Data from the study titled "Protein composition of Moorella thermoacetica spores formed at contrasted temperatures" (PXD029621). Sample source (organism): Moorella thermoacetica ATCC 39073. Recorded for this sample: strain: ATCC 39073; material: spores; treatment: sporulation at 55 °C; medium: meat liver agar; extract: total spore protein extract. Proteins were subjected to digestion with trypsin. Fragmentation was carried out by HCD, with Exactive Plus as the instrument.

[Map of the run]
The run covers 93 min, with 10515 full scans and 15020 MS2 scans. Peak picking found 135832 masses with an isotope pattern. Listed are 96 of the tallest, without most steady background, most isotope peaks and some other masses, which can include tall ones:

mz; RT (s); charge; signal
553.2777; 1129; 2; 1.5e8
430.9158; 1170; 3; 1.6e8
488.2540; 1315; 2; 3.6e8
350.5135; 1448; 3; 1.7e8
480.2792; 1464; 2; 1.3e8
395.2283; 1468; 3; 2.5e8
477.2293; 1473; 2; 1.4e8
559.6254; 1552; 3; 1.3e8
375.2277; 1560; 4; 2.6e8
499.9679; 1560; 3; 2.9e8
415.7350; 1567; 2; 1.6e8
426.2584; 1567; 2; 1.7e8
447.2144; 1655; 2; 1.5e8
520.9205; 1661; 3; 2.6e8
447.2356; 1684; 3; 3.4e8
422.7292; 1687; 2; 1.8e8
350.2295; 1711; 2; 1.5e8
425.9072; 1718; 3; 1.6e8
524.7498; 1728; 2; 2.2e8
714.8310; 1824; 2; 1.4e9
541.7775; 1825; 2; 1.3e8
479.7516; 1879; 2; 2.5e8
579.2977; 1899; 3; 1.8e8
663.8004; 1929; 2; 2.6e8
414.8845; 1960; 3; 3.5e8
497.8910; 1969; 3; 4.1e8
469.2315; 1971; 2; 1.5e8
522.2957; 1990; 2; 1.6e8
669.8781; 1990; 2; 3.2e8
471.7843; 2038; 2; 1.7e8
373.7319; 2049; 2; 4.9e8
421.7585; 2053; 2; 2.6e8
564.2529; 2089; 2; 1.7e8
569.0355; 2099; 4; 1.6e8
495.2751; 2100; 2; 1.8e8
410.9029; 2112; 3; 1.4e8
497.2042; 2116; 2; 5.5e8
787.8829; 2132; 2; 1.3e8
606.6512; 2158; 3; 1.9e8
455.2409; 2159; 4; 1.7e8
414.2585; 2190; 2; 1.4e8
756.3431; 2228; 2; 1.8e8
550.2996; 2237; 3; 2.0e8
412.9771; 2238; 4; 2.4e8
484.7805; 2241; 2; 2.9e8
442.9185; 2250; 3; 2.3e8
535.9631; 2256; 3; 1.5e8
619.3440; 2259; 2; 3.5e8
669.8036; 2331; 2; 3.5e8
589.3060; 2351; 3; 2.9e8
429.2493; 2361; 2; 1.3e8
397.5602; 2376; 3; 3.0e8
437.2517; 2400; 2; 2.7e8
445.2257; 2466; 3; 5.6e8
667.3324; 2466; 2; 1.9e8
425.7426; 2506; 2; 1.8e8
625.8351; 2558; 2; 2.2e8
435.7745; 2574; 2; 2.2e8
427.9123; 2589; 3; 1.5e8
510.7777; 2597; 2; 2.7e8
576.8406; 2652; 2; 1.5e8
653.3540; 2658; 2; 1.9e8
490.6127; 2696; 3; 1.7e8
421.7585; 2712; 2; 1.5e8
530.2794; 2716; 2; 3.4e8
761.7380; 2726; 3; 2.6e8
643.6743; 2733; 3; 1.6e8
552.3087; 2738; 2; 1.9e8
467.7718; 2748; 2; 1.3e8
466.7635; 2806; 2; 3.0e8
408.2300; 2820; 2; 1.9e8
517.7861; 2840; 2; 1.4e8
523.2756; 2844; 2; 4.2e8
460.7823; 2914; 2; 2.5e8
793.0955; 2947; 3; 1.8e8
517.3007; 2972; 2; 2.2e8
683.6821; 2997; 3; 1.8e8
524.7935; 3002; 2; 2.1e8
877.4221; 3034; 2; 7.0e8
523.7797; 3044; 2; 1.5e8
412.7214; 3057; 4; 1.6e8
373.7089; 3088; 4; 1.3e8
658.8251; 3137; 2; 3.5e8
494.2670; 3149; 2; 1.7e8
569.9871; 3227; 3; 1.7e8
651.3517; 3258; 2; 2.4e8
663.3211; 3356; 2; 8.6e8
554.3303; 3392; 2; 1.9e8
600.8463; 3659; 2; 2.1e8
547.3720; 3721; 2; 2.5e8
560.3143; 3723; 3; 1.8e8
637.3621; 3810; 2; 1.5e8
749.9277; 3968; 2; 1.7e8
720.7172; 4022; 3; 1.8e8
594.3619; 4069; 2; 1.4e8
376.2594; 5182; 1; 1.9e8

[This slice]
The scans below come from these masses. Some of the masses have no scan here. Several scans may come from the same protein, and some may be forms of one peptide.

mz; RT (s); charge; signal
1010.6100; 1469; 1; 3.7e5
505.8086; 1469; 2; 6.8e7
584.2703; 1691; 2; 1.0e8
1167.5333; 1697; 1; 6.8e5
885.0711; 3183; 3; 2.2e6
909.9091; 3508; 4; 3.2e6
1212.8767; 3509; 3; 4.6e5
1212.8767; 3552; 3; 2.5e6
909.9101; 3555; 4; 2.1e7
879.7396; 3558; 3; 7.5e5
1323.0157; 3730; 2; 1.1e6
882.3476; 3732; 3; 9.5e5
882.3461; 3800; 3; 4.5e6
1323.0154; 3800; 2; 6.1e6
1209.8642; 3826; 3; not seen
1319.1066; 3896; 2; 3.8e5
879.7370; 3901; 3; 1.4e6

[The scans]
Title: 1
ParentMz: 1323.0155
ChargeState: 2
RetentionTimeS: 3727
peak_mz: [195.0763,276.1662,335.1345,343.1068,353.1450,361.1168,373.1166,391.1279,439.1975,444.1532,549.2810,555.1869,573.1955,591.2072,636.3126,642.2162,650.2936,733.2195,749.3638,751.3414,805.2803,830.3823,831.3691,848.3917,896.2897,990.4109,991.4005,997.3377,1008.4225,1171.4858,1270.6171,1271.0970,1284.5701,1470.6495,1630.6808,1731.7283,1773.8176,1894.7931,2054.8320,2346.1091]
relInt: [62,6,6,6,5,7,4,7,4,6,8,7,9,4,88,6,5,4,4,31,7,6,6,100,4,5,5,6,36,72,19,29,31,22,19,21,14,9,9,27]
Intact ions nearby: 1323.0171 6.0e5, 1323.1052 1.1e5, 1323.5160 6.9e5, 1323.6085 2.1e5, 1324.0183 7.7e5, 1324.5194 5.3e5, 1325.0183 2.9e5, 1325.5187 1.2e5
What each peak is:
276.1662	y_2
549.2810	y_4
636.3126	y_5
751.3414	y_6
848.3917	y_7
1008.4225	y_8
1171.4858	y_9
1284.5701	y_10
1470.6495	y_11
1630.6808	y_12
1731.7283	y_13
1894.7931	y_14
2054.8320	y_15
361.1168	b_3
591.2072	b_5
830.3823	y_7-H2O
831.3691	y_7-NH3
990.4109	y_8-H2O
991.4005	y_8-NH3
343.1068	b_3-H2O
444.1532	b_4-H2O
573.1955	b_5-H2O
896.2897	b_7-H2O
997.3377	b_8-H2O
373.1166	int(C[+57.0215]PD)
391.1279	int(C[+57.0215]TE)
Best match: EAC[+57.0215]TEC[+57.0215]YTC[+57.0215]WIYC[+57.0215]PDSC[+57.0215]ITR
Est. probability: 99%

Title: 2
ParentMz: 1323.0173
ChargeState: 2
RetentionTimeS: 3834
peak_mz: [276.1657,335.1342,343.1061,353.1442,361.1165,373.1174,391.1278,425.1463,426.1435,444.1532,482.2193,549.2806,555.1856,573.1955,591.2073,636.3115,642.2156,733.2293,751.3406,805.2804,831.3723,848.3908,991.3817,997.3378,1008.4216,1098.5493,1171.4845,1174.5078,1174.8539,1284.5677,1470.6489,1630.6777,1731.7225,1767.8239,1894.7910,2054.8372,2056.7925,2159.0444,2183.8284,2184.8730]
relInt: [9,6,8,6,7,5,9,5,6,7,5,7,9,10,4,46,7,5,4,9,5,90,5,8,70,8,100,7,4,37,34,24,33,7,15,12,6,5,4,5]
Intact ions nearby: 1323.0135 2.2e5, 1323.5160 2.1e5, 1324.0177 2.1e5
The same precursor as scan 1, but 2 min later. The peaks in common include scan 1's y_7, y_8, y_9, y_10, y_11, y_12, y_13 and y_14.
What each peak is:
276.1657	y_2
549.2806	y_4
636.3115	y_5
751.3406	y_6
848.3908	y_7
1008.4216	y_8
1171.4845	y_9
1284.5677	y_10
1470.6489	y_11
1630.6777	y_12
1731.7225	y_13
1894.7910	y_14
361.1165	b_3
591.2073	b_5
831.3723	y_7-NH3
343.1061	b_3-H2O
444.1532	b_4-H2O
573.1955	b_5-H2O
733.2293	b_6-H2O
997.3378	b_8-H2O
373.1174	int(C[+57.0215]PD)
391.1278	int(C[+57.0215]TE)
425.1463	int(C[+57.0215]YT)
Best match: EAC[+57.0215]TEC[+57.0215]YTC[+57.0215]WIYC[+57.0215]PDSC[+57.0215]ITR
Est. probability: 99%

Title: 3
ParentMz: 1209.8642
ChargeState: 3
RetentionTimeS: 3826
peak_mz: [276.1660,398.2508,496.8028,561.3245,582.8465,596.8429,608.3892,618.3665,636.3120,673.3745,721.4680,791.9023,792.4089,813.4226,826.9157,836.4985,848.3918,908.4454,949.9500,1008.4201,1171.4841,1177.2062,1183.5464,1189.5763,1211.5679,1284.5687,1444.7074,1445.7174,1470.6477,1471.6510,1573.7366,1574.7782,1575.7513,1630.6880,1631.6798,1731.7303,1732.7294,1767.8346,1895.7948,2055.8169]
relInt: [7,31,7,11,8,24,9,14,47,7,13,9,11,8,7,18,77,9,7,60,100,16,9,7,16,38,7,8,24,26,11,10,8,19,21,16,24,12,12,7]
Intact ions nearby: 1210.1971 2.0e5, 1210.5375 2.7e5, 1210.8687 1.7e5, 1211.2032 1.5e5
Against scan 2, this peptide measures about 982.55 Da heavier. Recurring here: scan 2's y_5, y_7, y_8, y_9, y_10, y_11, y_12 and y_13.
What each peak is:
276.1660	y_2
636.3120	y_5
848.3918	y_7
1008.4201	y_8
1171.4841	y_9
1284.5687	y_10
1470.6477	y_11
1630.6880	y_12
1731.7303	y_13
398.2508	b_3
608.3892	b_5
721.4680	b_6
836.4985	b_7
496.8028	b_8++
561.3245	b_9++
596.8429	b_10++
1444.7074	b_12
1445.7174	b_12 M+1
1471.6510	y_11 M+1
1631.6798	y_12 M+1
1732.7294	y_13 M+1
Best match: IQRPIIDREAC[+47.9847]TEC[+57.0215]YTC[+57.0215]WIYC[+57.0215]PDSC[+57.0215]ITR
Est. probability: 85%

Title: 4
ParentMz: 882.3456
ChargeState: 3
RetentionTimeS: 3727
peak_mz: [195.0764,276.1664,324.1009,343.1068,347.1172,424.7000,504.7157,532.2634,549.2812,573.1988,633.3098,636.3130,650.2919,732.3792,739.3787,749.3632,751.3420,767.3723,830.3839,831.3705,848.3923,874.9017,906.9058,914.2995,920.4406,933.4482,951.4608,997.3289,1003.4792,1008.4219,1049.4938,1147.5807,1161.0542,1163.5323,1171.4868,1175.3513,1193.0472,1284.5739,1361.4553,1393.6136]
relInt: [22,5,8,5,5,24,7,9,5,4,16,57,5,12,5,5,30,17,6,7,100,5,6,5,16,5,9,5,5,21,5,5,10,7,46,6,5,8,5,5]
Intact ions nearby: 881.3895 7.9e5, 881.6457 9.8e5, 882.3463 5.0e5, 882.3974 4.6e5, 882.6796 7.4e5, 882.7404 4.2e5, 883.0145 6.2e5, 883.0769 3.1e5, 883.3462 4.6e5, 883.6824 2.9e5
Same neutral mass as scan 1, in a different charge state and at about the same time. Recurring here: scan 1's y_2, y_4, y_5, y_6, y_7, y_8, y_9 and y_10.
What each peak is:
276.1664	y_2
549.2812	y_4
636.3130	y_5
751.3420	y_6
848.3923	y_7
424.7000	y_7++
1008.4219	y_8
504.7157	y_8++
1171.4868	y_9
1284.5739	y_10
914.2995	b_7
1361.4553	b_10
830.3839	y_7-H2O
831.3705	y_7-NH3
343.1068	b_3-H2O
573.1988	b_5-H2O
324.1009	int(C[+57.0215]Y)
347.1172	int(C[+57.0215]W)
Best match: EAC[+57.0215]TEC[+57.0215]YTC[+57.0215]WIYC[+57.0215]PDSC[+57.0215]ITR
Est. probability: 90%

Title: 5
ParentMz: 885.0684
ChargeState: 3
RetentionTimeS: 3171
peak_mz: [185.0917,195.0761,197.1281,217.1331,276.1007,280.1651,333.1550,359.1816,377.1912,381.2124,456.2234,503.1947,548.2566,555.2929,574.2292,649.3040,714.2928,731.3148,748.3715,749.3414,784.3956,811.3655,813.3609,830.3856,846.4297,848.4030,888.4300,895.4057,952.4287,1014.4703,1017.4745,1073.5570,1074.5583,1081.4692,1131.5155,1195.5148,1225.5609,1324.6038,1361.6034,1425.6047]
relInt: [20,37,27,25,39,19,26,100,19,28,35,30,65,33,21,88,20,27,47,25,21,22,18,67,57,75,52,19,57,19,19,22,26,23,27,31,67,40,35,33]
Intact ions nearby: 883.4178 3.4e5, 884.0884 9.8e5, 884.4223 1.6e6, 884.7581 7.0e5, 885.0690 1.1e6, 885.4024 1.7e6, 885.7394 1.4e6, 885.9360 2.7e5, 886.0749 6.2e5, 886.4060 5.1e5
What each peak is:
333.1550	y_5++
895.4057	y_7
952.4287	y_8
1081.4692	y_9
1195.5148	y_10
1425.6047	y_12
811.3655	y_14++
276.1007	b_2
848.4030	b_8
456.2234	b_4-CH4SO
503.1947	b_4-NH3
574.2292	b_5-NH3
731.3148	b_7-H2O
784.3956	b_8-CH4SO
830.3856	b_8-H2O
1014.4703	b_10-H2O
381.2124	int(VPSP)
Best match: QM[+15.9949]PFAGTVPSPVTENEGMVTGNW[+31.9898]R
Est. probability: 20%
Could also be: QM[+15.9949]PFAGTVPSPVTENEGM[+31.9898]VTGNWR (confidence 20%)

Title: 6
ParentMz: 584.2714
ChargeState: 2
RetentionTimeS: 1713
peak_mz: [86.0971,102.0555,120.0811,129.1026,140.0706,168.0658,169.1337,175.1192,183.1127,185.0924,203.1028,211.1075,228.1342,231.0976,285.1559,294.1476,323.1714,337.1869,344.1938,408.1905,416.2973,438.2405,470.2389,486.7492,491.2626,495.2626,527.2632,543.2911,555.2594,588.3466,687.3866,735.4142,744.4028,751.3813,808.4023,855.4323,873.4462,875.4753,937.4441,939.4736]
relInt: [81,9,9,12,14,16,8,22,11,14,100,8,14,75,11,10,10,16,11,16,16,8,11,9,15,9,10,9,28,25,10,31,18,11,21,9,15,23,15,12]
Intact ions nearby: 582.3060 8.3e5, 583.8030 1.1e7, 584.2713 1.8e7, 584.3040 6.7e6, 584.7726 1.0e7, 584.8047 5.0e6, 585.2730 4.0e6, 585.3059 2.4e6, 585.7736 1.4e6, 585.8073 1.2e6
What each peak is:
294.1476	y_2
408.1905	y_3
555.2594	y_4
751.3813	y_6
808.4023	y_7
937.4441	y_8
231.0976	b_2
129.1026	y_1-H2O
344.1938	y_3-CH4SO
491.2626	y_4-CH4SO
687.3866	y_6-CH4SO
744.4028	y_7-CH4SO
873.4462	y_8-CH4SO
203.1028	a_2
102.0555	imm E
120.0811	imm F
Best match: TEEGPVFNM[+15.9949]K
Est. probability: 99%
Further peaks fit a co-eluting peptide: INGM[+15.9949]FGDIKR, 2+, precursor 583.80. Ions: y_1 175.1192, b_2 228.1342, b_3 285.1559, y_3 416.2973, y_5 588.3466, y_6 735.4142, y_8 939.4736

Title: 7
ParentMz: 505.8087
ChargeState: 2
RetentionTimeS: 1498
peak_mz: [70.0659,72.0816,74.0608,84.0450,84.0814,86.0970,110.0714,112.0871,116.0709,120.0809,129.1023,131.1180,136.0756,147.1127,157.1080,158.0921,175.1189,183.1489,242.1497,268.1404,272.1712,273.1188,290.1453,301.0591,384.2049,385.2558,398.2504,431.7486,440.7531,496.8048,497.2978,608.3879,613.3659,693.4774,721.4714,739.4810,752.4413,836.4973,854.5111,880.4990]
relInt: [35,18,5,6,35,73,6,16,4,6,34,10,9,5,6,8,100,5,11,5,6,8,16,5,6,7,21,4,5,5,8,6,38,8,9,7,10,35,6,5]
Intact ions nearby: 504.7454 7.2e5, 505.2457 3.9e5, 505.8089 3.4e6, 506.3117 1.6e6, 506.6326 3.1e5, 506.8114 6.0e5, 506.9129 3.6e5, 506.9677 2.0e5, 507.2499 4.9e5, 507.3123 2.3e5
Against scan 3, the neutral mass is about 2616.97 Da lighter. Recurring here: scan 3's b_3, b_5, b_6 and b_7.
What each peak is:
175.1189	y_1
290.1453	y_2
613.3659	y_5
242.1497	b_2
398.2504	b_3
608.3879	b_5
721.4714	b_6
836.4973	b_7
157.1080	y_1-H2O
158.0921	y_1-NH3
273.1188	y_2-NH3
752.4413	y_6-NH3
880.4990	y_7-NH3
440.7531	y_7-NH3++
693.4774	a_6
496.8048	parent-H2O++
497.2978	parent-NH3++
70.0659	imm P
84.0450	imm Q-NH3
86.0970	imm L/I
112.0871	imm R-NH3
Best match: IQRPIIDR
Est. probability: 99%

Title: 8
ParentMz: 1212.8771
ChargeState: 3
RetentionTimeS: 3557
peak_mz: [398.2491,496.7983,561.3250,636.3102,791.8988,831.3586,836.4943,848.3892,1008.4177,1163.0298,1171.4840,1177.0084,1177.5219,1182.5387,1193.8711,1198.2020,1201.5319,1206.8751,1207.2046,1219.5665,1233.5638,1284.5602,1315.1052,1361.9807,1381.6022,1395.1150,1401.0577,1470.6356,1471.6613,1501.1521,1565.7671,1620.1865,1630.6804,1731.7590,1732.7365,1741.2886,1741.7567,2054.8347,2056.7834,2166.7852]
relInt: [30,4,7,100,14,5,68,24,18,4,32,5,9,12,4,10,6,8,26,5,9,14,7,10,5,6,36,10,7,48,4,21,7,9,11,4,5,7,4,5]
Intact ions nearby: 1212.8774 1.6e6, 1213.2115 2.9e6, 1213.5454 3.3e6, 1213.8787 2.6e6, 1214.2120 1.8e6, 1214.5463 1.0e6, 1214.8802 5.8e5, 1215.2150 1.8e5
Against scan 3, this peptide measures about 9.04 Da heavier. Shared peaks include that scan's b_9++, y_5, y_7, y_8, y_9, y_10, y_11 and y_12.
What each peak is:
636.3102	y_5
848.3892	y_7
1008.4177	y_8
1171.4840	y_9
1284.5602	y_10
1470.6356	y_11
1630.6804	y_12
2054.8347	y_15
1401.0577	y_21++
1620.1865	y_25++
398.2491	b_3
836.4943	b_7
496.7983	b_8++
561.3250	b_9++
791.8988	b_13++
1177.0084	b_18++
1233.5638	b_19++
1315.1052	b_20++
1395.1150	b_21++
1501.1521	b_23++
831.3586	y_7-NH3
1565.7671	b_13-NH3
1206.8751	parent-H2O+++
1207.2046	parent-NH3+++
Best match: IQRPIIDREAC[+57.0215]TEC[+57.0215]YTC[+57.0215]WIYC[+57.0215]PDSC[+57.0215]ITR
Est. probability: 90%

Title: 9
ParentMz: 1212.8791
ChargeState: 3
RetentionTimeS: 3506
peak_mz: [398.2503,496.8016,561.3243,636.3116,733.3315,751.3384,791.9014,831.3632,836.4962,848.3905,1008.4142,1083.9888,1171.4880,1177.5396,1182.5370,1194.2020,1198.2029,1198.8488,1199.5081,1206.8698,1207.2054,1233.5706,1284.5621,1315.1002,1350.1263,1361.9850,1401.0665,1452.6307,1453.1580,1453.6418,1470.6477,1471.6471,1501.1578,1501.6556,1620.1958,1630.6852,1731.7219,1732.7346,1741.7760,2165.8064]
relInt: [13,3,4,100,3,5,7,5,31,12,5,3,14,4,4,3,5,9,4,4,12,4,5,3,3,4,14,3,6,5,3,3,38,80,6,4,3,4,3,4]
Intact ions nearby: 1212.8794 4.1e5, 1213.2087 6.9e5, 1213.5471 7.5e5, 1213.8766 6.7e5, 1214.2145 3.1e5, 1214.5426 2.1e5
Same precursor as scan 8. Recurring here: scan 8's y_7, y_8, y_9, y_10, y_11, y_12, y_21++ and y_25++.
What each peak is:
636.3116	y_5
751.3384	y_6
848.3905	y_7
1008.4142	y_8
1171.4880	y_9
1284.5621	y_10
1470.6477	y_11
1630.6852	y_12
1731.7219	y_13
1401.0665	y_21++
1620.1958	y_25++
398.2503	b_3
836.4962	b_7
496.8016	b_8++
561.3243	b_9++
791.9014	b_13++
1083.9888	b_17++
1233.5706	b_19++
1315.1002	b_20++
1501.1578	b_23++
733.3315	y_6-H2O
831.3632	y_7-NH3
1452.6307	y_11-H2O
1206.8698	parent-H2O+++
1207.2054	parent-NH3+++
1453.6418	y_11-H2O M+1
1471.6471	y_11 M+1
1501.6556	b_23++ M+1
1732.7346	y_13 M+1
Best match: IQRPIIDREAC[+57.0215]TEC[+57.0215]YTC[+57.0215]WIYC[+57.0215]PDSC[+57.0215]ITR
Est. probability: 99%

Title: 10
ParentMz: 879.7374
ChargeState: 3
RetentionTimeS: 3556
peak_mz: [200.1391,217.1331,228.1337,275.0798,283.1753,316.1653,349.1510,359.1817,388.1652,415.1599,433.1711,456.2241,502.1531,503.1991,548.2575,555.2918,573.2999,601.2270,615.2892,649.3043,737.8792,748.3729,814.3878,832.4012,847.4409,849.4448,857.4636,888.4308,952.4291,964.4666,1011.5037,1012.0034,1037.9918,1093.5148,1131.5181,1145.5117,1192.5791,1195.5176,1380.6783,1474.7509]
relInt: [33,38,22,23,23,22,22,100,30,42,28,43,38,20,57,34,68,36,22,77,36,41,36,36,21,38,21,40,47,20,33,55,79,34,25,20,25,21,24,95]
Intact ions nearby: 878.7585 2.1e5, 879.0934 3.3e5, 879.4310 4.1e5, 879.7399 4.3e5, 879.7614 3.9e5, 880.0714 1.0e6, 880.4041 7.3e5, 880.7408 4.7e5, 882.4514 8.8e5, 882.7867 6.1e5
What each peak is:
548.2575	y_4
649.3043	y_5
748.3729	y_6
952.4291	y_8
1195.5176	y_10
832.4012	b_8
359.1817	y_2-H2O
888.4308	y_8-CH4SO
1131.5181	y_10-CH4SO
814.3878	b_8-H2O
316.1653	int(PFA)
433.1711	int(EGM[+15.9949]V)
573.2999	int(PFAGTV)
Best match: QMPFAGTVPSPVTENEGM[+15.9949]VTGNW[+15.9949]R
Est. probability: 35%

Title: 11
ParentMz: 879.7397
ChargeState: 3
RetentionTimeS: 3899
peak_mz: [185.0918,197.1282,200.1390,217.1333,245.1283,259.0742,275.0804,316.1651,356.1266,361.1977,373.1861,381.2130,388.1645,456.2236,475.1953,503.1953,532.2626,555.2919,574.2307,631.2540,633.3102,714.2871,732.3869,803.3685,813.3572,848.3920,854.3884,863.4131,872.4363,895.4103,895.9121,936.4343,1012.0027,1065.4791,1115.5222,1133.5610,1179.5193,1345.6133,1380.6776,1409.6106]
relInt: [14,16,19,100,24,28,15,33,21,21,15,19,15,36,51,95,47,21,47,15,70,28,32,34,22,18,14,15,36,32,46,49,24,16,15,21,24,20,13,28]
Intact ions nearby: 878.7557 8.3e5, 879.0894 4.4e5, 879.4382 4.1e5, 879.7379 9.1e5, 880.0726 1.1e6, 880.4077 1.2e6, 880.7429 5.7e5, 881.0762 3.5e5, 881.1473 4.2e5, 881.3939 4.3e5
What each peak is:
361.1977	y_2
532.2626	y_4
633.3102	y_5
936.4343	y_8
1065.4791	y_9
1179.5193	y_10
1409.6106	y_12
803.3685	y_14++
895.4103	y_16++
848.3920	b_8
872.4363	y_8-CH4SO
1115.5222	y_10-CH4SO
1345.6133	y_12-CH4SO
863.4131	y_16-CH4SO++
259.0742	b_2-NH3
356.1266	b_3-NH3
456.2236	b_4-CH4SO
503.1953	b_4-NH3
574.2307	b_5-NH3
631.2540	b_6-NH3
185.0918	int(PS)
197.1282	int(VP)
217.1333	int(PF-CO)
245.1283	int(PF)
316.1651	int(PFA)
373.1861	int(PFAG)
381.2130	int(VPSP)
895.9121	y_16++ M+1
Best match: QM[+15.9949]PFAGTVPSPVTENEGM[+15.9949]VTGNWR
Est. probability: 90%

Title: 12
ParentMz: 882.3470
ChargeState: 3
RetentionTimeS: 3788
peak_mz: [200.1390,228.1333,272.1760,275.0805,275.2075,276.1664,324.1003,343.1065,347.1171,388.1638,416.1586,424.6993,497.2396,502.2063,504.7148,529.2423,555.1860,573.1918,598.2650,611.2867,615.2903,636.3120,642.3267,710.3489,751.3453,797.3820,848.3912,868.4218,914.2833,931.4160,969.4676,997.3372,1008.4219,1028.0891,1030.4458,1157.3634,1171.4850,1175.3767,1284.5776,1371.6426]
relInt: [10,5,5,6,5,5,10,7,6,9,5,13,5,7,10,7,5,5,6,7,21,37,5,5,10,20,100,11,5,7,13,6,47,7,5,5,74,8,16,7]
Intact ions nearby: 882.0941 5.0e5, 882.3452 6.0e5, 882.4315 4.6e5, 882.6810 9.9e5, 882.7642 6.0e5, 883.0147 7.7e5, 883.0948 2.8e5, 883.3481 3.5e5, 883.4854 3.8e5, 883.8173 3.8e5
Same neutral mass as scan 2, in a different charge state. Recurring here: scan 2's y_2, y_5, y_6, y_7, y_8, y_9 and y_10.
What each peak is:
276.1664	y_2
636.3120	y_5
751.3453	y_6
848.3912	y_7
424.6993	y_7++
1008.4219	y_8
504.7148	y_8++
1171.4850	y_9
1284.5776	y_10
1175.3767	b_9
343.1065	b_3-H2O
573.1918	b_5-H2O
997.3372	b_8-H2O
1157.3634	b_9-H2O
324.1003	int(C[+57.0215]Y)
347.1171	int(C[+57.0215]W)
Best match: EAC[+57.0215]TEC[+57.0215]YTC[+57.0215]WIYC[+57.0215]PDSC[+57.0215]ITR
Est. probability: 90%

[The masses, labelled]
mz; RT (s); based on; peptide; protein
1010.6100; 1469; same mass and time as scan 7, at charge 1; IQRPIIDR; Moth_1593
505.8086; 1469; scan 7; IQRPIIDR; Moth_1593
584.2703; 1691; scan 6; TEEGPVFNM[+15.9949]K; Moth_1593
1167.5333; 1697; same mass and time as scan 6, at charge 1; TEEGPVFNM[+15.9949]K; Moth_1593
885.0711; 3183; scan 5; QM[+15.9949]PFAGTVPSPVTENEGMVTGNW[+31.9898]R (only a guess); Moth_1593, if the peptide is right
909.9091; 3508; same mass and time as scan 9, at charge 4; IQRPIIDREAC[+57.0215]TEC[+57.0215]YTC[+57.0215]WIYC[+57.0215]PDSC[+57.0215]ITR; Moth_1593
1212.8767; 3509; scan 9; IQRPIIDREAC[+57.0215]TEC[+57.0215]YTC[+57.0215]WIYC[+57.0215]PDSC[+57.0215]ITR; Moth_1593
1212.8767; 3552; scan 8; IQRPIIDREAC[+57.0215]TEC[+57.0215]YTC[+57.0215]WIYC[+57.0215]PDSC[+57.0215]ITR; Moth_1593
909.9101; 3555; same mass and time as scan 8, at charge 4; IQRPIIDREAC[+57.0215]TEC[+57.0215]YTC[+57.0215]WIYC[+57.0215]PDSC[+57.0215]ITR; Moth_1593
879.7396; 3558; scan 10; QMPFAGTVPSPVTENEGM[+15.9949]VTGNW[+15.9949]R (only a guess); Moth_1593, if the peptide is right
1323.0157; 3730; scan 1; EAC[+57.0215]TEC[+57.0215]YTC[+57.0215]WIYC[+57.0215]PDSC[+57.0215]ITR; Moth_1593
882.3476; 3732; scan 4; EAC[+57.0215]TEC[+57.0215]YTC[+57.0215]WIYC[+57.0215]PDSC[+57.0215]ITR; Moth_1593
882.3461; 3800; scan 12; EAC[+57.0215]TEC[+57.0215]YTC[+57.0215]WIYC[+57.0215]PDSC[+57.0215]ITR; Moth_1593
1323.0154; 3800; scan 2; EAC[+57.0215]TEC[+57.0215]YTC[+57.0215]WIYC[+57.0215]PDSC[+57.0215]ITR; Moth_1593
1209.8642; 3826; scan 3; IQRPIIDREAC[+47.9847]TEC[+57.0215]YTC[+57.0215]WIYC[+57.0215]PDSC[+57.0215]ITR; Moth_1593
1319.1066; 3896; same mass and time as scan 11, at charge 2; QM[+15.9949]PFAGTVPSPVTENEGM[+15.9949]VTGNWR; Moth_1593
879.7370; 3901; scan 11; QM[+15.9949]PFAGTVPSPVTENEGM[+15.9949]VTGNWR; Moth_1593

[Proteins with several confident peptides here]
- Scans 1, 2, 3, 4, 6, 7, 8, 9, 11 and 12: 5 peptides of Oxalate oxidoreductase subunit delta (Moth_1593, Q2RI40). These scans cover residues 227-288 of its 315 residues. Scans 5 and 10 may belong here too.